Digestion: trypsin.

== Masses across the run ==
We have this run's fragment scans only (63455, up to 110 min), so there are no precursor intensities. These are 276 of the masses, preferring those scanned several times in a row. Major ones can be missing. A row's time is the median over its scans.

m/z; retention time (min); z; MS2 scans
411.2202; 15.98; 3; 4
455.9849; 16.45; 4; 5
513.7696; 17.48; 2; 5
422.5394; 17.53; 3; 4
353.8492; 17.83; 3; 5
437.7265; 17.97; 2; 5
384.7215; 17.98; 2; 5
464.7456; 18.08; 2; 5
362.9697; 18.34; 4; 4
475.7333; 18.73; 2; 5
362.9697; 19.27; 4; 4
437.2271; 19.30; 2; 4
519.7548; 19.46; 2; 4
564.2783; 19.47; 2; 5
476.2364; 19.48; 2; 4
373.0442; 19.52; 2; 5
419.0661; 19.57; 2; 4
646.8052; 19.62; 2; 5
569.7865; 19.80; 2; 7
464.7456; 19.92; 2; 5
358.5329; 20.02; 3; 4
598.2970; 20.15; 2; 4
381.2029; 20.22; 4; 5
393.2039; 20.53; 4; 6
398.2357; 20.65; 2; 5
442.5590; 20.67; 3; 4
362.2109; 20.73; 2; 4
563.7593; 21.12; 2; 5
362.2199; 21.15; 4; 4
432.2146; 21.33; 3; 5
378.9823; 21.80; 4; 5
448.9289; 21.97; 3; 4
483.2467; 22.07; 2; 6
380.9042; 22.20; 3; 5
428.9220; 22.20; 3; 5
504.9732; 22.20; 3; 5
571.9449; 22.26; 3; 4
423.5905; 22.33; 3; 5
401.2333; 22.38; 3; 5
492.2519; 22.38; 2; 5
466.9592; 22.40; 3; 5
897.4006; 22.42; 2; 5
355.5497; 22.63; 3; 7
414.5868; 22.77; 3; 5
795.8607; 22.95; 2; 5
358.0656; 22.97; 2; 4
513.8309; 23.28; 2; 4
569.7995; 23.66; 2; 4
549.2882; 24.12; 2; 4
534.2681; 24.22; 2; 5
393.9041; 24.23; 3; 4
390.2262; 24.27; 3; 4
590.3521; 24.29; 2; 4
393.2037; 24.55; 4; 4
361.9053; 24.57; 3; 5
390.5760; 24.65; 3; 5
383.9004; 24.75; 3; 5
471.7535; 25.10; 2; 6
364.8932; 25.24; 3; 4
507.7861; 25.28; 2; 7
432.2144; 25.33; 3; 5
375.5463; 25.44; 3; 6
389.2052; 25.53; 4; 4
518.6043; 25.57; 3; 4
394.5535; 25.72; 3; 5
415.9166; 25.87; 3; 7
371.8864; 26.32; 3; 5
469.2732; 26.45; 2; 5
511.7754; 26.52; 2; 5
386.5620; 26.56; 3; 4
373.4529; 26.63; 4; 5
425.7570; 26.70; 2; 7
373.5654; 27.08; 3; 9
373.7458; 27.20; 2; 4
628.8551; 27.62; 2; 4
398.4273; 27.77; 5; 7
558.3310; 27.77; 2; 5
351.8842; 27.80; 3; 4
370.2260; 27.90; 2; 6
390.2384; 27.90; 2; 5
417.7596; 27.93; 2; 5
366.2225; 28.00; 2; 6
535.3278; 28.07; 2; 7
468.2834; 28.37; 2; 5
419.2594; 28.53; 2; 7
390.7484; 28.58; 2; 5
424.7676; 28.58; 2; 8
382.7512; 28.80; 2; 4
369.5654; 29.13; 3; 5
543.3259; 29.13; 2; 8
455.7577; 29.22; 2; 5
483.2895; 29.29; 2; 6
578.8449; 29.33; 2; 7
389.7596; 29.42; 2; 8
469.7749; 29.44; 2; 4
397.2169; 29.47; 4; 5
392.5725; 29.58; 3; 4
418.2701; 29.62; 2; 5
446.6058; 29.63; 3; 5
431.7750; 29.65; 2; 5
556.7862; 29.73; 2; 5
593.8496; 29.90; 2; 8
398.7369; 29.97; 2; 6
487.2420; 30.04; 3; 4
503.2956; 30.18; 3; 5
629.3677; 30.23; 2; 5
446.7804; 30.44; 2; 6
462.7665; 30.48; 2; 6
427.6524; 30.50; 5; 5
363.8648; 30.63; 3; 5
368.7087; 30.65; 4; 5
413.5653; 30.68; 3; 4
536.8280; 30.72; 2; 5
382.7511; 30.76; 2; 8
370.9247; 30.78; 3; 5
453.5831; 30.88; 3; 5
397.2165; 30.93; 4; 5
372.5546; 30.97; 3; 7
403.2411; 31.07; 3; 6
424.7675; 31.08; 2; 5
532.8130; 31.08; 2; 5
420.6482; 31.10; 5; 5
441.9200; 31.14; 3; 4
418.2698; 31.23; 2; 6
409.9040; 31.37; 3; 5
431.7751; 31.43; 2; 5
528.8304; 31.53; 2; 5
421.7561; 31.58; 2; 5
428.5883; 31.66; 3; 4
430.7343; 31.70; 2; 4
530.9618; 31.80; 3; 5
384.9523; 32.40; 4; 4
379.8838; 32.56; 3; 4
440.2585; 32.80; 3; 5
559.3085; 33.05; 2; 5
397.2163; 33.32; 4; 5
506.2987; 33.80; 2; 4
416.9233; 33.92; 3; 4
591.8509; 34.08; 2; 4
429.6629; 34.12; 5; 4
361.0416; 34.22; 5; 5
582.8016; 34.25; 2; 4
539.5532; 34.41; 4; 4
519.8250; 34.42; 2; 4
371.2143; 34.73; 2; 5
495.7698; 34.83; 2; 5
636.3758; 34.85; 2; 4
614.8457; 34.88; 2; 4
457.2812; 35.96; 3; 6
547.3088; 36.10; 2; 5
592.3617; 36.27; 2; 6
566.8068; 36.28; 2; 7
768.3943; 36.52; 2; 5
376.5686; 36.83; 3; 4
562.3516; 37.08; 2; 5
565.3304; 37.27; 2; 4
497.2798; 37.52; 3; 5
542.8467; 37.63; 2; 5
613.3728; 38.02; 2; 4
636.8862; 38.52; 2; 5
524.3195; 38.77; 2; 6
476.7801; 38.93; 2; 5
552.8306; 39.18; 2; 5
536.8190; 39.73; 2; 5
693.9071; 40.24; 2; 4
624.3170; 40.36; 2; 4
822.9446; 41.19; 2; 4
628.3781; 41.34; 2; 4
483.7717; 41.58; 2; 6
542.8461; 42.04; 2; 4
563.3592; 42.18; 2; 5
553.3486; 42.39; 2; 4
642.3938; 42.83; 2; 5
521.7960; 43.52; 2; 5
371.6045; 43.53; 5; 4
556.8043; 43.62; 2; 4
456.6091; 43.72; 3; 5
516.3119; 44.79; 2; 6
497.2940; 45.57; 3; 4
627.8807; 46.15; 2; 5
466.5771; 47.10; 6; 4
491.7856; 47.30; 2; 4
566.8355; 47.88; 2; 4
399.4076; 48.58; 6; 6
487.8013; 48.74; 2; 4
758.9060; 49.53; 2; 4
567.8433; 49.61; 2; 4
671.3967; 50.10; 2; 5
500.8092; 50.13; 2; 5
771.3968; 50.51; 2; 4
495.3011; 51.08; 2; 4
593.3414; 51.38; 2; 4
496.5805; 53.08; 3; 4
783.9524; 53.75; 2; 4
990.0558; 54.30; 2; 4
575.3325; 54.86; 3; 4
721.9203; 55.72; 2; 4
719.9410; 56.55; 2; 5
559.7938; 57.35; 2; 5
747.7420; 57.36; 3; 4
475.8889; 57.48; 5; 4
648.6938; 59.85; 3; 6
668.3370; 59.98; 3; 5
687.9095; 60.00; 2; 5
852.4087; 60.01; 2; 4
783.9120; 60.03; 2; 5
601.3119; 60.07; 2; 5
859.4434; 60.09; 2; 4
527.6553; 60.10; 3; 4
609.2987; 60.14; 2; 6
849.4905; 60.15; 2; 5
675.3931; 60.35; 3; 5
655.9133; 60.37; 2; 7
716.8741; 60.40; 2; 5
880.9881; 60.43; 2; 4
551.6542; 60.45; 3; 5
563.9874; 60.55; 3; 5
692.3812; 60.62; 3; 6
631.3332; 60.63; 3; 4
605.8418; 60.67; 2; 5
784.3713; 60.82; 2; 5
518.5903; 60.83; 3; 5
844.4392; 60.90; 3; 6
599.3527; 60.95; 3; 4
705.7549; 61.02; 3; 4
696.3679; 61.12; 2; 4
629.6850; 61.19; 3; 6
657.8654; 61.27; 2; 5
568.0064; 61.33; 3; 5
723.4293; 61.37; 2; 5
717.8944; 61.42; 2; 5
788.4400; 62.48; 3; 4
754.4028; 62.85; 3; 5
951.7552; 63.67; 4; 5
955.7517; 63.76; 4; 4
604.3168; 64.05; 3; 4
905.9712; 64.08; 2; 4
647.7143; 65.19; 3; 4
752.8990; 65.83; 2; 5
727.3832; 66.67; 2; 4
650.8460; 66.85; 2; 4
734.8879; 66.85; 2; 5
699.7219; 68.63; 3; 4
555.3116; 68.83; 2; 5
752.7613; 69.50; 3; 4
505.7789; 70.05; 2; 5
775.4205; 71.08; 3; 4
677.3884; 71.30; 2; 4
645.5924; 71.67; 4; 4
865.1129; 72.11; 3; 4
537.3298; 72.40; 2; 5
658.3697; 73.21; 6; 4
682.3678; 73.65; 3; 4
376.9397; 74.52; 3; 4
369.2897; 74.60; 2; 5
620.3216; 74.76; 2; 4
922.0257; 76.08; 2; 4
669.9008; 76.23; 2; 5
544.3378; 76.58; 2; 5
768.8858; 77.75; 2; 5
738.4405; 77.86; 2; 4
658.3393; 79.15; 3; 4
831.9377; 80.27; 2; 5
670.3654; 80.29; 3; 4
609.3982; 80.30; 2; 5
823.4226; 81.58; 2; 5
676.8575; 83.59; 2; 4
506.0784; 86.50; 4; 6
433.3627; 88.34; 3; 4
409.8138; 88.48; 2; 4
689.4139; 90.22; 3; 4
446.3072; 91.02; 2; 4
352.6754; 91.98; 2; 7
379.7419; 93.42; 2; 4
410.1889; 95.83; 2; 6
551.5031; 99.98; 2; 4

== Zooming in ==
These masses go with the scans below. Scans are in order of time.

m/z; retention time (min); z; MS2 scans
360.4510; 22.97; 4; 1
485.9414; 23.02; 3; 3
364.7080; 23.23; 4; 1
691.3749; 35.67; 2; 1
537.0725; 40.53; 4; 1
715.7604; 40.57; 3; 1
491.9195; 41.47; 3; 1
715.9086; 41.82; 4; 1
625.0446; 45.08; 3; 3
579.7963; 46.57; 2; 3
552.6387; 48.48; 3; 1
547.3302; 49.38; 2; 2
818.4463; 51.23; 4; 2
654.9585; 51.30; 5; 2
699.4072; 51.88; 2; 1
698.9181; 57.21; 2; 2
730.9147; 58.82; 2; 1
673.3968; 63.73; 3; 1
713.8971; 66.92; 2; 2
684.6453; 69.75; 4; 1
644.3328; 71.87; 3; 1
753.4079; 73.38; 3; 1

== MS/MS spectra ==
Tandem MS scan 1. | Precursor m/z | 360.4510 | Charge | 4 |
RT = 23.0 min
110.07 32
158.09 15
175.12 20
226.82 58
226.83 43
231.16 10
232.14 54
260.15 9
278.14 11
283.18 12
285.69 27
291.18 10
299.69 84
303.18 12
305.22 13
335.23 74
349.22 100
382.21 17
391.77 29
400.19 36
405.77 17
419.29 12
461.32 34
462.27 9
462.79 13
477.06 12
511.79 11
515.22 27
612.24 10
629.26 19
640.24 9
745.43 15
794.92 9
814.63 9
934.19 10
Candidate: (tmtpro)-RHVLNDN(-nh3)AGR (confidence 0.75)
What each peak is: y1 175.12, y2 232.14, y3 303.18, y4 400.19, y5 515.22, y6 629.26, b1 461.32, b1++ 231.16, b2++ 299.69, b3++ 349.22, b4++ 405.77, b5++ 462.79, y1-NH3 158.09, y6-NH3 612.24, b2-NH3++ 291.18, b6-NH3++ 511.79, imm H 110.07, cleaved tag 305.22

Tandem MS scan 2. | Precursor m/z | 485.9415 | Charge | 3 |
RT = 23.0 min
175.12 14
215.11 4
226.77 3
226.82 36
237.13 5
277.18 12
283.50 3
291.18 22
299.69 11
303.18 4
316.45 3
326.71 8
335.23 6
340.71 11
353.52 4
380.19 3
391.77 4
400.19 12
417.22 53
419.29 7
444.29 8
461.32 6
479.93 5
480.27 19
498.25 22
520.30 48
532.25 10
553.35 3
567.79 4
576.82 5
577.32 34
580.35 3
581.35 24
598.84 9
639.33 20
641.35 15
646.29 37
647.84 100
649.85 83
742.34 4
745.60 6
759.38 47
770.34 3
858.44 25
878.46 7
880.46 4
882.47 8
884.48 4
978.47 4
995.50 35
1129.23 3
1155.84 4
Candidate: (tmtpro)-RHVLNDNAGR (confidence 0.99)
What each peak is: y1 175.12, y3 303.18, y4 417.22, y5 532.25, y6 646.29, y7 759.38, y7++ 380.19, y8 858.44, y9 995.50, y9++ 498.25, b1 461.32, b2++ 299.69, b6++ 520.30, b7++ 577.32, b9++ 641.35, y2-NH3 215.11, y4-NH3 400.19, y9-NH3 978.47, b2-NH3 581.35, b2-NH3++ 291.18, b3-NH3++ 340.71, p-NH3+++ 480.27, HV internal 237.13

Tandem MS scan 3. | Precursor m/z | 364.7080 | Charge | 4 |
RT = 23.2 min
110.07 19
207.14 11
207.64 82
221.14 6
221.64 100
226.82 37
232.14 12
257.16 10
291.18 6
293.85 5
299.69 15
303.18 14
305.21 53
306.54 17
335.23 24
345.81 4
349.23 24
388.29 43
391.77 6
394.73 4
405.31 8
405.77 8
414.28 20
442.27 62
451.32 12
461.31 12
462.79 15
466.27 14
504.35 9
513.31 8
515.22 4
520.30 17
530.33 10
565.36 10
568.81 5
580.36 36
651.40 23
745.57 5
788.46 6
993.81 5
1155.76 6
Same neutral mass as scan 2, in a different charge state and at about the same time. Recurring here: that scan's b2++, b6++ and y3.
Candidate: (tmtpro)-RHVLNDNAGR (confidence 0.99)
What each peak is: y2 232.14, y3 303.18, b2++ 299.69, b3++ 349.23, b4++ 405.77, b5++ 462.79, b6++ 520.30, y5-NH3 515.22, b2-H2O 580.36, b2-NH3++ 291.18, b7-NH3++ 568.81, imm H 110.07, cleaved tag 305.21

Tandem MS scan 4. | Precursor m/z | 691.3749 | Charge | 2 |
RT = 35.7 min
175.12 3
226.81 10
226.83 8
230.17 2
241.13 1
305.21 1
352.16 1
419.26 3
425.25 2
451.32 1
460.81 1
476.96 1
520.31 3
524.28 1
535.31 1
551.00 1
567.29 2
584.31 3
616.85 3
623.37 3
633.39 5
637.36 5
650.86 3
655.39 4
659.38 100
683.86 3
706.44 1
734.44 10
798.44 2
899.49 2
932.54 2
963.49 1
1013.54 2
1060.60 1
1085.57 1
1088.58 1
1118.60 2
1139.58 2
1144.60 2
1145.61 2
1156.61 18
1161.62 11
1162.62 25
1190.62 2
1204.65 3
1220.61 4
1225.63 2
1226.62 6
Candidate: (tmtpro)-NTLTPTQM(ox)R (confidence 0.90)
What each peak is: y1 175.12, y8 963.49, b1 419.26, b2 520.31, b3 633.39, b4 734.44, b6 932.54, b7 1060.60, y5-CH4SO 584.31, y7-CH4SO 798.44, y8-CH4SO 899.49, b8-NH3 1190.62, a4 706.44, p-CH4SO++ 659.38, cleaved tag 305.21

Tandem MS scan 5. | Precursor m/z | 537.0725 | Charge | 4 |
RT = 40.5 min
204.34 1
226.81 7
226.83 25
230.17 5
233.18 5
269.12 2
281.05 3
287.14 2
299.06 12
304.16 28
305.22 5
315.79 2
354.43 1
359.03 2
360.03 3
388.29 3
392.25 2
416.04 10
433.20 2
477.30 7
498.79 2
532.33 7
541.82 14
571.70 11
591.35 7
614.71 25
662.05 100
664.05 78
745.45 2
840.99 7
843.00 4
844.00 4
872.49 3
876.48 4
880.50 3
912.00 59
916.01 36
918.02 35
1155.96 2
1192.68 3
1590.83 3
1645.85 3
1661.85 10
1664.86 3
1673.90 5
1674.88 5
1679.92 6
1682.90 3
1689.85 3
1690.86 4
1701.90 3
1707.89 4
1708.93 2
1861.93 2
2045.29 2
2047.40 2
Candidate: (tmtpro)-SEK(tmtpro)EVVK(tmtpro)EER (confidence 0.99)
What each peak is: y2 304.16, y3 433.20, y6++ 532.33, y7 1192.68, b1 392.25, b3++ 477.30, b4++ 541.82, b5++ 591.35, b7+++ 571.70, b8+++ 614.71, y2-NH3 287.14, cleaved tag 305.22

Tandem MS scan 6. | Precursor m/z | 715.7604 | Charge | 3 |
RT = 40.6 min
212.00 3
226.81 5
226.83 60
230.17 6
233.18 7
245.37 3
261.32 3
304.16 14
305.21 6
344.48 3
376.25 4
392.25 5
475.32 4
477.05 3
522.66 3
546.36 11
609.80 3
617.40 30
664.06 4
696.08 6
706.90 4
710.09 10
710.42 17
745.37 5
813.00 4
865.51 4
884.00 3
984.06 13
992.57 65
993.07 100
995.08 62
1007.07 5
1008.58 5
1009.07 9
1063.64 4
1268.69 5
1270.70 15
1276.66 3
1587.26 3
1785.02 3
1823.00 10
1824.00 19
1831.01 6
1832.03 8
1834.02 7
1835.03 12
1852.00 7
Candidate: (tmtpro)-SEK(tmtpro)EVVK(tmtpro)EER (confidence 0.90)
What each peak is: y2 304.16, y4 865.51, y6 1063.64, y8++ 813.00, b1 392.25, cleaved tag 305.21

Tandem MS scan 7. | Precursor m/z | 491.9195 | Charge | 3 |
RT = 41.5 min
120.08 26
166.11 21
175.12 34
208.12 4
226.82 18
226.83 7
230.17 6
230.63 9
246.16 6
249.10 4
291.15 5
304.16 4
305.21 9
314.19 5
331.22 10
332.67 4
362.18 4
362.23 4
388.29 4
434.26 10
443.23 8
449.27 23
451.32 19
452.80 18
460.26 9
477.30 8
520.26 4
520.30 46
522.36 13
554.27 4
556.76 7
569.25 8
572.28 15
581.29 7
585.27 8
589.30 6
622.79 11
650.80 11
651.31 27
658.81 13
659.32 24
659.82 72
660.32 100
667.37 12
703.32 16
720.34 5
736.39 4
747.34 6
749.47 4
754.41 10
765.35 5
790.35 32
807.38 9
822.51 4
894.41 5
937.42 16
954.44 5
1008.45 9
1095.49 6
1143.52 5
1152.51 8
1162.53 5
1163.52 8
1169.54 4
Candidate: (tmtpro)-GSAFSMEERR (confidence 0.99)
What each peak is: y1 175.12, y2 331.22, y2++ 166.11, y3 460.26, y3++ 230.63, y4 589.30, y5 720.34, y6 807.38, y7 954.44, y9++ 556.76, b1 362.23, b2 449.27, b3 520.30, b4 667.37, b5 754.41, b8 1143.52, y2-NH3 314.19, y3-NH3 443.23, y4-NH3 572.28, y5-NH3 703.32, y6-NH3 790.35, y7-NH3 937.42, y8-NH3 1008.45, y9-NH3 1095.49, b5-H2O 736.39, imm F 120.08, cleaved tag 305.21

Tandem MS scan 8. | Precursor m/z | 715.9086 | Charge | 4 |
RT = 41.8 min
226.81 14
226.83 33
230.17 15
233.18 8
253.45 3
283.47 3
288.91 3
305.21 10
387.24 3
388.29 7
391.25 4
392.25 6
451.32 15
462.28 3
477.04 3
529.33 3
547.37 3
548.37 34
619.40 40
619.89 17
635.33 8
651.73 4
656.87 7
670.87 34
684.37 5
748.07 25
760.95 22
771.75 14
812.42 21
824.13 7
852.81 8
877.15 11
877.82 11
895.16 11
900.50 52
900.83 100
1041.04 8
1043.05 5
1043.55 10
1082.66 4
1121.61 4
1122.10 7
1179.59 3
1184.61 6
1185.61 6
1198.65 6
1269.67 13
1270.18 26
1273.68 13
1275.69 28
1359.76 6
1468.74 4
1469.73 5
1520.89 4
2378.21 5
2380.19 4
Candidate: (tmtpro)-SGGEESGK(tmtpro)PADAK(tmtpro)DAPK(tmtpro) (confidence 0.99)
What each peak is: y1 451.32, y2 548.37, y3 619.40, y9 1520.89, y9++ 760.95, y10+++ 651.73, b1 392.25, b4 635.33, b8++ 670.87, b11++ 812.42, b14++ 1121.61, b14+++ 748.07, b15+++ 771.75, cleaved tag 305.21

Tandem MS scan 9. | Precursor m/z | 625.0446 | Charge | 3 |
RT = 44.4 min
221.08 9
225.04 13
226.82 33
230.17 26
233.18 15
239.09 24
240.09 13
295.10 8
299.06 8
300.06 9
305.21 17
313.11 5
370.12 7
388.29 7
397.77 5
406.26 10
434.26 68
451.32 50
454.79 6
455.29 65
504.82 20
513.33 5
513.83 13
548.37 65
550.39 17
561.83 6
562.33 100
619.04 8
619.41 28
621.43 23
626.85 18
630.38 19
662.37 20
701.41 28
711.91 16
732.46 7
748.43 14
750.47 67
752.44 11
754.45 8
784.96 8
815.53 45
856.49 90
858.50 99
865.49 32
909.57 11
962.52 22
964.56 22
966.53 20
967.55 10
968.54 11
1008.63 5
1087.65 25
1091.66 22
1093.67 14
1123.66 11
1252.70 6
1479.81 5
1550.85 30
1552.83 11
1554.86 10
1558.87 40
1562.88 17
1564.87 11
Candidate: (tmtpro)-GK(tmtpro)DVN(deam)EAVK(tmtpro) (confidence 0.99)
What each peak is: y1 451.32, y2 550.39, y3 621.43, y4 750.47, y5 865.49, y6 964.56, b2++ 397.77, b3 909.57, b3++ 455.29, b4 1008.63, b4++ 504.82, b5 1123.66, b5++ 562.33, b6 1252.70, b6++ 626.85, b7++ 662.37, b8++ 711.91, y4-H2O 732.46, p-H2O+++ 619.04, cleaved tag 305.21

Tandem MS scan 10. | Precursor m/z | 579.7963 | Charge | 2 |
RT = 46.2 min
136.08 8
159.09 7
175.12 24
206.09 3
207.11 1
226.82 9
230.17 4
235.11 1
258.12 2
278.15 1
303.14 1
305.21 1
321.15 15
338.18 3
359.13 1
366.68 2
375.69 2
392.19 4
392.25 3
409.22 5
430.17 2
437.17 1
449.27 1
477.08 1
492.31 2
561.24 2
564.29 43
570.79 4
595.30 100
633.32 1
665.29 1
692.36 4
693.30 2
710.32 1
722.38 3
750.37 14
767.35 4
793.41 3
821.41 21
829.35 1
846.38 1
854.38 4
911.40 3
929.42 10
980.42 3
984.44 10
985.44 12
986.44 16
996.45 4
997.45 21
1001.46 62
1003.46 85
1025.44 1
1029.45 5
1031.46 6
Candidate: (tmtpro)-SGDWAYR (confidence 0.99)
What each peak is: y1 175.12, y2 338.18, y3 409.22, y4 595.30, y5 710.32, y6 767.35, b1 392.25, b2 449.27, b3 564.29, b4 750.37, b5 821.41, y2-NH3 321.15, y3-NH3 392.19, y5-NH3 693.30, a4 722.38, a5 793.41, p-H2O++ 570.79, AY-CO internal 207.11, AY internal 235.11, WA internal 258.12, GDW internal 359.13, GDWA internal 430.17, imm Y 136.08, imm W 159.09, cleaved tag 305.21

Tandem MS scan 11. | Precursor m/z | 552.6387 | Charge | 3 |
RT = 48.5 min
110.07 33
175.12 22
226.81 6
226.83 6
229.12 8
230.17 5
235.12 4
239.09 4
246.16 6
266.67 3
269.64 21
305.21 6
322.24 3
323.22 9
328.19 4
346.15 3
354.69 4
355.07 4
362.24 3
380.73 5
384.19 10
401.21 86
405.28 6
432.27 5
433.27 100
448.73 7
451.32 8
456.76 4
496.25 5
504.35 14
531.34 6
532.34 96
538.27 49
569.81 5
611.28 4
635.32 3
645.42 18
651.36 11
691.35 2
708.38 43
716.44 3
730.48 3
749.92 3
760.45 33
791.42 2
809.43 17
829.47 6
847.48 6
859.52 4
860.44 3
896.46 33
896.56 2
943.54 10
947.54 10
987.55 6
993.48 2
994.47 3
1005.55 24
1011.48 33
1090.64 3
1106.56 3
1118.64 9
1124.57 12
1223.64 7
Candidate: (tmtpro)-QVLDSTGIHPER (confidence 0.99)
What each peak is: y1 175.12, y3 401.21, y4 538.27, y4++ 269.64, y5 651.36, y6 708.38, y6++ 354.69, y7 809.43, y8 896.46, y8++ 448.73, y9 1011.48, y10 1124.57, y11 1223.64, b1 433.27, b2 532.34, b3 645.42, b4 760.45, b5 847.48, b7 1005.55, b8 1118.64, y3-NH3 384.19, y6-NH3 691.35, y7-H2O 791.42, y9-H2O 993.48, y9-NH3 994.47, y10-H2O 1106.56, b5-H2O 829.47, b7-H2O 987.55, a1 405.28, a2 504.35, a8 1090.64, LD internal 229.12, HP internal 235.12, VLD internal 328.19, imm H 110.07, cleaved tag 305.21

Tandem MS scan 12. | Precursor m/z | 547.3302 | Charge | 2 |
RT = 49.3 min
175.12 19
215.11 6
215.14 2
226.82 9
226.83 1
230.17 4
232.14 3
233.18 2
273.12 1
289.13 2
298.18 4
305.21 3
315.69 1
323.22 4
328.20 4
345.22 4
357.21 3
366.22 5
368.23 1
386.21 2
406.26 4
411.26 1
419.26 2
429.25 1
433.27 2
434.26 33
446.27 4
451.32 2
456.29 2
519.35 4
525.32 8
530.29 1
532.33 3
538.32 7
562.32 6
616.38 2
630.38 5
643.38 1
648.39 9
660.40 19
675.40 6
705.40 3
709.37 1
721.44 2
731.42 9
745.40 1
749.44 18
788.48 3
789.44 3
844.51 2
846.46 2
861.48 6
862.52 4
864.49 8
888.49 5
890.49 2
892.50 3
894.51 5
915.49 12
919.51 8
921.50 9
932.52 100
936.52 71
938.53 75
Candidate: (tmtpro)-EITTLGR (confidence 0.90); or (tmtpro)-ELTTLGR (confidence 0.05)
Leucine and isoleucine cannot be told apart here.
What each peak is, assuming the first: y1 175.12, y2 232.14, y3 345.22, y4 446.27, y6 660.40, b1 434.26, b3 648.39, b4 749.44, b5 862.52, y2-NH3 215.11, y3-NH3 328.20, y4-NH3 429.25, y5-NH3 530.29, y6-NH3 643.38, b3-H2O 630.38, b4-H2O 731.42, b5-H2O 844.51, a1 406.26, a2 519.35, a4 721.44, p-H2O++ 538.32, cleaved tag 305.21

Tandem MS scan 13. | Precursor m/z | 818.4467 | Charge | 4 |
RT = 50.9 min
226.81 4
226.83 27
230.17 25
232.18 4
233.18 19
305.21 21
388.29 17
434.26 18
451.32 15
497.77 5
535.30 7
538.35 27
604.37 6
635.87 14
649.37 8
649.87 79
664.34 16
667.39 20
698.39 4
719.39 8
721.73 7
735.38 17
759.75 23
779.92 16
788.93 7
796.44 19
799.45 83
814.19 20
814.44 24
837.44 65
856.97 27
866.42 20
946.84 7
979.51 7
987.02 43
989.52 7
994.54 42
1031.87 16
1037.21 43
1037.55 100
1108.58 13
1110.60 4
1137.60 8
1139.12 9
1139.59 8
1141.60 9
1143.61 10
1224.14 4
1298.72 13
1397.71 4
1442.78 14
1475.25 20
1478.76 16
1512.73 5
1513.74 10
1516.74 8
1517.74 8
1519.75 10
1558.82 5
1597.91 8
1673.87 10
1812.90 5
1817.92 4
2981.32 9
Candidate: (tmtpro)-ETEAMK(tmtpro)PYN(deam)GK(tmtpro)NPTEESK(tmtpro) (confidence 0.99)
What each peak is: y1 451.32, y2 538.35, y3 667.39, y4 796.44, y6 994.54, y6++ 497.77, y7 1108.58, y9 1597.91, y9++ 799.45, y10++ 856.97, y12++ 987.02, b1 434.26, b2 535.30, b3 664.34, b4 735.38, b5 866.42, b6 1298.72, b6++ 649.87, b7++ 698.39, b8++ 779.92, b9 1673.87, b9++ 837.44, b11+++ 721.73, b12++ 1139.12, b12+++ 759.75, p-NH3++++ 814.19, GK(tmtpro)N internal 604.37, PYN(deam)GK(tmtpro)N internal 979.51, cleaved tag 305.21, p-NH3++++ 13C 814.44

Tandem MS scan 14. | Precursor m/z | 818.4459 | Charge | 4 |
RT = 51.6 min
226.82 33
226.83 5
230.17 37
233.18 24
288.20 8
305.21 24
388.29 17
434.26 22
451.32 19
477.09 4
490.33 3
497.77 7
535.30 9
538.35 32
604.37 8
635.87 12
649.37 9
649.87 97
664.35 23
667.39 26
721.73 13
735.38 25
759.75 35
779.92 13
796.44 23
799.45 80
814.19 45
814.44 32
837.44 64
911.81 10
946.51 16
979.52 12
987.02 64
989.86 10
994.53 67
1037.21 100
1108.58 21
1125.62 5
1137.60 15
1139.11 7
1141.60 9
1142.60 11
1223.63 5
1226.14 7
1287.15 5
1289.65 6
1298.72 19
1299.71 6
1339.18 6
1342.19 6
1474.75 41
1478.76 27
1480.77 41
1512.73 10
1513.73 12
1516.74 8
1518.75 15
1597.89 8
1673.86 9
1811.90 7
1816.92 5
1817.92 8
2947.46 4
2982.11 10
The same precursor as scan 13. The peaks in common include that scan's y3, y4, y6, y6++, y7, y9, y9++ and y12++.
Candidate: (tmtpro)-ETEAMK(tmtpro)PYN(deam)GK(tmtpro)NPTEESK(tmtpro) (confidence 0.99)
What each peak is: y1 451.32, y2 538.35, y3 667.39, y4 796.44, y6 994.53, y6++ 497.77, y7 1108.58, y9 1597.89, y9++ 799.45, y12++ 987.02, y17+++ 946.51, b1 434.26, b2 535.30, b3 664.35, b4 735.38, b6 1298.72, b6++ 649.87, b8++ 779.92, b9 1673.86, b9++ 837.44, b11+++ 721.73, b12++ 1139.11, b12+++ 759.75, b16+++ 911.81, p-NH3++++ 814.19, GK(tmtpro) internal 490.33, GK(tmtpro)N internal 604.37, PYN(deam)GK(tmtpro)N internal 979.52, cleaved tag 305.21, p-NH3++++ 13C 814.44

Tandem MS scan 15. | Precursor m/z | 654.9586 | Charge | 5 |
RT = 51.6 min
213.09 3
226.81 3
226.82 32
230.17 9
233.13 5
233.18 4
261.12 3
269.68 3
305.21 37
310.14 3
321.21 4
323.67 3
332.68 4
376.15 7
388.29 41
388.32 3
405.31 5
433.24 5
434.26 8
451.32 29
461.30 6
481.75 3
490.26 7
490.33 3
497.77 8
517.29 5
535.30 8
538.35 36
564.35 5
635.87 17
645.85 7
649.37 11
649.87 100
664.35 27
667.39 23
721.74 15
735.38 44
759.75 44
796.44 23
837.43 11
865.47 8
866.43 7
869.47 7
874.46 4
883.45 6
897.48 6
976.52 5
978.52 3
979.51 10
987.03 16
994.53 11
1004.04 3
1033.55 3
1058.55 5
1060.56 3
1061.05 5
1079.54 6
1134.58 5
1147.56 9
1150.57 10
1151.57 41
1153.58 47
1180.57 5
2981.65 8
Same neutral mass as scan 13, at another charge. Recurring here: scan 13's b12+++, y1, y2, y3, y4, y6, y6++ and y12++.
Candidate: (tmtpro)-ETEAMK(tmtpro)PYN(deam)GK(tmtpro)NPTEESK(tmtpro) (confidence 0.95)
What each peak is: y1 451.32, y2 538.35, y2++ 269.68, y3 667.39, y4 796.44, y5 897.48, y6 994.53, y6++ 497.77, y12++ 987.03, b1 434.26, b2 535.30, b3 664.35, b4 735.38, b5 866.43, b6++ 649.87, b9++ 837.43, b11+++ 721.74, b12+++ 759.75, y6-H2O 976.52, y12-NH3++ 978.52, b2-H2O 517.29, PY-CO internal 233.13, PY internal 261.12, PYN(deam) internal 376.15, GK(tmtpro) internal 490.33, MK(tmtpro) internal 564.35, PYN(deam)GK(tmtpro) internal 865.47, PYN(deam)GK(tmtpro)N internal 979.51, cleaved tag 305.21

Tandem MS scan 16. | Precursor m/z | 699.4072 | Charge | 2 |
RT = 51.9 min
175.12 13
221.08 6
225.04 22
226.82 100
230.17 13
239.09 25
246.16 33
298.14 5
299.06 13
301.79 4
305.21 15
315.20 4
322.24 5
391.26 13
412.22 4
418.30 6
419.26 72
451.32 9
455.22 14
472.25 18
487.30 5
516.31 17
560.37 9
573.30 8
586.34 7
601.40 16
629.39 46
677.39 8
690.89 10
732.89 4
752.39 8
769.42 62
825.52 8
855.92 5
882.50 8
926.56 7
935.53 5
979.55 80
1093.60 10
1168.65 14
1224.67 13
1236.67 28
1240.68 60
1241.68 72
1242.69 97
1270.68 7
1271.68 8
Candidate: (tmtpro)-NPIPVTPEAR (confidence 0.99)
What each peak is: y1 175.12, y2 246.16, y4 472.25, y5 573.30, y7 769.42, y8 882.50, y9 979.55, b1 419.26, b2 516.31, b3 629.39, b5 825.52, b6 926.56, y4-NH3 455.22, y7-NH3 752.39, a1 391.26, a3 601.40, p-NH3++ 690.89, PEA internal 298.14, cleaved tag 305.21

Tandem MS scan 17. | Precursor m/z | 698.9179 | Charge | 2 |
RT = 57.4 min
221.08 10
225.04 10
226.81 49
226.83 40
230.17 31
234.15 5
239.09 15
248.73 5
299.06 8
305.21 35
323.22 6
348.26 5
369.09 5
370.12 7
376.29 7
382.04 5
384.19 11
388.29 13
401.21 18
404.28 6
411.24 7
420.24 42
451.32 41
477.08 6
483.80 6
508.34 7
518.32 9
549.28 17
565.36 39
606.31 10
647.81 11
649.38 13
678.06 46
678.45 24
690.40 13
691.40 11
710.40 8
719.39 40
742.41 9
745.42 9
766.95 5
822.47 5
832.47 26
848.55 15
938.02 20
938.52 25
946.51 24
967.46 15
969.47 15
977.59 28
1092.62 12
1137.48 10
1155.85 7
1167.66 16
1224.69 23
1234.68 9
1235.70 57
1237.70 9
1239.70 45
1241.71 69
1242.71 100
Candidate: unidentified

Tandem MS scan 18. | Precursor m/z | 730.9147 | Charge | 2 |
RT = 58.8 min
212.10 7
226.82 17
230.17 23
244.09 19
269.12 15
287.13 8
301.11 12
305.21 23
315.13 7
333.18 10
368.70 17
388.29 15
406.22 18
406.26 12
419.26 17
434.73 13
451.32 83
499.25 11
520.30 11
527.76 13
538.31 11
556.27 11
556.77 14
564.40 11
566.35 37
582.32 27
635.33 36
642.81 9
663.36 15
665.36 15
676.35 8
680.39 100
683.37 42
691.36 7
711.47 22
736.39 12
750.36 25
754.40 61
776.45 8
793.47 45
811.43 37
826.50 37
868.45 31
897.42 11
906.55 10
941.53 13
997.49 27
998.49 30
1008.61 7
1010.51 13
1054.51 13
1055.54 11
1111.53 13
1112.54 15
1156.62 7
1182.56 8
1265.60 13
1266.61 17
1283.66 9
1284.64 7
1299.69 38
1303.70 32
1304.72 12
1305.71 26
Candidate: (tmtpro)-NTDDFLK(tmtpro) (confidence 0.99)
What each peak is: y1 451.32, y2 564.40, y3 711.47, y4 826.50, y5 941.53, b1 419.26, b2 520.30, b3 635.33, b4 750.36, b5 897.42, b6 1010.51, cleaved tag 305.21
Likely co-fragmented peptide: (tmtpro)-NYTAGGEGGATLINDK(tmtpro) [z=3] - y2 566.35, b2 582.32, y3 680.39, b3 683.37, b4 754.40, y4 793.47, b5 811.43, b6 868.45, y5 906.55, b7 997.49, b8 1054.51, b9 1111.53, b10 1182.56

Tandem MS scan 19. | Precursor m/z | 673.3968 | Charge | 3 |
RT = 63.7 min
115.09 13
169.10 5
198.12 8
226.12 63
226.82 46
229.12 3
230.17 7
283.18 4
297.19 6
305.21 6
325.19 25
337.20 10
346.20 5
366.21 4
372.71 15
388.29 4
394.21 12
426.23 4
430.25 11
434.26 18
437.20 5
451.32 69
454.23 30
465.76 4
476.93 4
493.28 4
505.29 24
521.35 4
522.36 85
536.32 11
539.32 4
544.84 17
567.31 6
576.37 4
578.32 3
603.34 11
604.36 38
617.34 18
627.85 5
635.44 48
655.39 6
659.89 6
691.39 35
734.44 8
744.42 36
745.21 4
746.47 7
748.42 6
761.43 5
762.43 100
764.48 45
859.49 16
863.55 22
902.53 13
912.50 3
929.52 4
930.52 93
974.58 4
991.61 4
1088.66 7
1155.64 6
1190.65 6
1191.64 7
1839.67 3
Candidate: (tmtpro)-EAVSAPAPQVELAK(tmtpro) (confidence 0.99)
What each peak is: y1 451.32, y2 522.36, y3 635.44, y4 764.48, y5 863.55, y6 991.61, y7 1088.66, y7++ 544.84, b1 434.26, b2 505.29, b3 604.36, b4 691.39, b5 762.43, b6 859.49, b7 930.52, b9 1155.64, y4-H2O 746.47, y6-NH3 974.58, y7-NH3++ 536.32, y10-H2O++ 655.39, b5-H2O 744.42, b7-H2O 912.50, a3 576.37, a5 734.44, a7 902.53, AP internal 169.10, PQ-CO internal 198.12, PQ internal 226.12, VE internal 229.12, PQV internal 325.19, PAPQ internal 394.21, PQVE internal 454.23, PAPQV internal 493.28, PQVEL internal 567.31, cleaved tag 305.21

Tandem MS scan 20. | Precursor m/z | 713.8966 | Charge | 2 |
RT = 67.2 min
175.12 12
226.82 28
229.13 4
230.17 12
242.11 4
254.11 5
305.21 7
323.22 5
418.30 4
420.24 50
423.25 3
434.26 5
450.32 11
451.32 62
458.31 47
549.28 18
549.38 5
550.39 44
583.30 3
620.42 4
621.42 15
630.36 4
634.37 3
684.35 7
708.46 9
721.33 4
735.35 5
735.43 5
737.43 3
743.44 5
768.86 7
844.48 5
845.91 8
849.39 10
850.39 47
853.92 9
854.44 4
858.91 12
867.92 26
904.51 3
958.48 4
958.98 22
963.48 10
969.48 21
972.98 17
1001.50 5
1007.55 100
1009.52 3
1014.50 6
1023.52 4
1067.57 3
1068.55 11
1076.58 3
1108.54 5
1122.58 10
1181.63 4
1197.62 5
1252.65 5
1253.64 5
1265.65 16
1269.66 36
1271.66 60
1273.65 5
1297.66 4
Candidate: (tmtpro)-N(deam)YTIGDVIAR (confidence 0.99)
What each peak is: y1 175.12, y4 458.31, y6 630.36, y7 743.44, y8 844.48, y9 1007.55, b1 420.24, b2 583.30, b3 684.35, b6 969.48, b7 1068.55, b8 1181.63, y2-NH3 229.13, cleaved tag 305.21

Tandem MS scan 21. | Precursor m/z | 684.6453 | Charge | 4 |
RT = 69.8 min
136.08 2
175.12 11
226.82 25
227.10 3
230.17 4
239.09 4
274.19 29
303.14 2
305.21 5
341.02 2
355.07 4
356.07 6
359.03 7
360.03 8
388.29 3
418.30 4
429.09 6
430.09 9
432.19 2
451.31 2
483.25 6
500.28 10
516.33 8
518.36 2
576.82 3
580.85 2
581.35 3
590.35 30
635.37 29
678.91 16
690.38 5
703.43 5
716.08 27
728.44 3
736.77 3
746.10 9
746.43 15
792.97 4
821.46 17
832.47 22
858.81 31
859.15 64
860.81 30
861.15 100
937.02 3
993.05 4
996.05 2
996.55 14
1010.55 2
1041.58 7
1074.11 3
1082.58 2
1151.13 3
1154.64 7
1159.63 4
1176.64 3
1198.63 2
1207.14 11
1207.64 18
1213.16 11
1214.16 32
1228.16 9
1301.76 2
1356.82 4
Candidate: (tmtpro)-LGDIEYREVPVEVK(tmtpro)PEVR (confidence 0.99)
What each peak is: y1 175.12, y2 274.19, y4 500.28, y6++ 516.33, y7++ 580.85, y9 1356.82, y9++ 678.91, y10++ 728.44, y11++ 792.97, y13+++ 635.37, y15+++ 716.08, y17++ 1159.63, b1 418.30, b3 590.35, b4 703.43, b5 832.47, b9++ 690.38, b14+++ 746.10, b16+++ 821.46, y4-NH3 483.25, y17-NH3++ 1151.13, imm Y 136.08, cleaved tag 305.21, b14+++ 13C 746.43

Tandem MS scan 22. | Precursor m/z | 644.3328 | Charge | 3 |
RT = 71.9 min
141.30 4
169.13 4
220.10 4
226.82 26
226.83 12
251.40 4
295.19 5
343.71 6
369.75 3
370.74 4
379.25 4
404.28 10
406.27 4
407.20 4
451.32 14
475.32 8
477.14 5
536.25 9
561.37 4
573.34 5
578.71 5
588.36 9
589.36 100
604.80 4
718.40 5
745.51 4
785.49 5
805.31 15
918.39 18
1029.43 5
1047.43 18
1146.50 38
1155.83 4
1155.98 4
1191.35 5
Candidate: (tmtpro)-VANPVVELD(-h2o)GDEMTR (confidence 0.45); or (tmtpro)-VANPVVELDGD(-h2o)EMTR (confidence 0.45)
Localization is not certain.
What each peak is, assuming the first: y3 407.20, y4 536.25, y7 805.31, y8 918.39, y9 1047.43, y10 1146.50, b1 404.28, b2 475.32, b3 589.36, b5 785.49, y9-H2O 1029.43, a3 561.37

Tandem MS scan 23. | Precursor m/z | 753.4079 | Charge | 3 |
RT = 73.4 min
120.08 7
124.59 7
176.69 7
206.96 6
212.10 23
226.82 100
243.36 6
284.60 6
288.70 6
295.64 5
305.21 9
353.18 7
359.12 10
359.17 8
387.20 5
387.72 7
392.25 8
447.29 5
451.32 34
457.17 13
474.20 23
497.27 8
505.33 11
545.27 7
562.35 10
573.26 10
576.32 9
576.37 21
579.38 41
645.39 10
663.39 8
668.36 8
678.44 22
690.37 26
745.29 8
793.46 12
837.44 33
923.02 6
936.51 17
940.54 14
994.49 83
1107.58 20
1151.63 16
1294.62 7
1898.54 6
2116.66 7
Candidate: (tmtpro)-SLASESDIPNFDVQK(tmtpro) (confidence 0.99)
What each peak is: y1 451.32, y2 579.38, y3 678.44, y4 793.46, y5 940.54, y7 1151.63, y7++ 576.32, y9++ 690.37, b1 392.25, b2 505.33, b3 576.37, b4 663.39, b7 994.49, b8 1107.58, y2-NH3 562.35, b4-H2O 645.39, PN internal 212.10, PNF internal 359.17, PNFD internal 474.20, PNFDV internal 573.26, imm F 120.08, cleaved tag 305.21

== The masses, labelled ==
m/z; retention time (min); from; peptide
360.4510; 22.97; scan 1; (tmtpro)-RHVLNDN(-nh3)AGR (uncertain)
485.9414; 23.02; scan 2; (tmtpro)-RHVLNDNAGR
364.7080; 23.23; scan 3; (tmtpro)-RHVLNDNAGR
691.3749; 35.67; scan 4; (tmtpro)-NTLTPTQM(ox)R
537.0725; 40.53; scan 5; (tmtpro)-SEK(tmtpro)EVVK(tmtpro)EER
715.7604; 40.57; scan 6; (tmtpro)-SEK(tmtpro)EVVK(tmtpro)EER
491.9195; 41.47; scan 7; (tmtpro)-GSAFSMEERR
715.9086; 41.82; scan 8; (tmtpro)-SGGEESGK(tmtpro)PADAK(tmtpro)DAPK(tmtpro)
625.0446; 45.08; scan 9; (tmtpro)-GK(tmtpro)DVN(deam)EAVK(tmtpro)
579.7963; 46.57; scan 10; (tmtpro)-SGDWAYR
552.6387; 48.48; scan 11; (tmtpro)-QVLDSTGIHPER
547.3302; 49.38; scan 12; (tmtpro)-EITTLGR
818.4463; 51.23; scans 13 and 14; (tmtpro)-ETEAMK(tmtpro)PYN(deam)GK(tmtpro)NPTEESK(tmtpro)
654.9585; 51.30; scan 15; (tmtpro)-ETEAMK(tmtpro)PYN(deam)GK(tmtpro)NPTEESK(tmtpro)
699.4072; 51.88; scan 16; (tmtpro)-NPIPVTPEAR
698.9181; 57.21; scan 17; unlabelled
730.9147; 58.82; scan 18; (tmtpro)-NTDDFLK(tmtpro)
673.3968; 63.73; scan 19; (tmtpro)-EAVSAPAPQVELAK(tmtpro)
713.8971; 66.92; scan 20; (tmtpro)-N(deam)YTIGDVIAR
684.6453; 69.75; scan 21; (tmtpro)-LGDIEYREVPVEVK(tmtpro)PEVR
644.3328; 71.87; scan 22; (tmtpro)-VANPVVELD(-h2o)GDEMTR (site uncertain)
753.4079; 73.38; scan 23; (tmtpro)-SLASESDIPNFDVQK(tmtpro)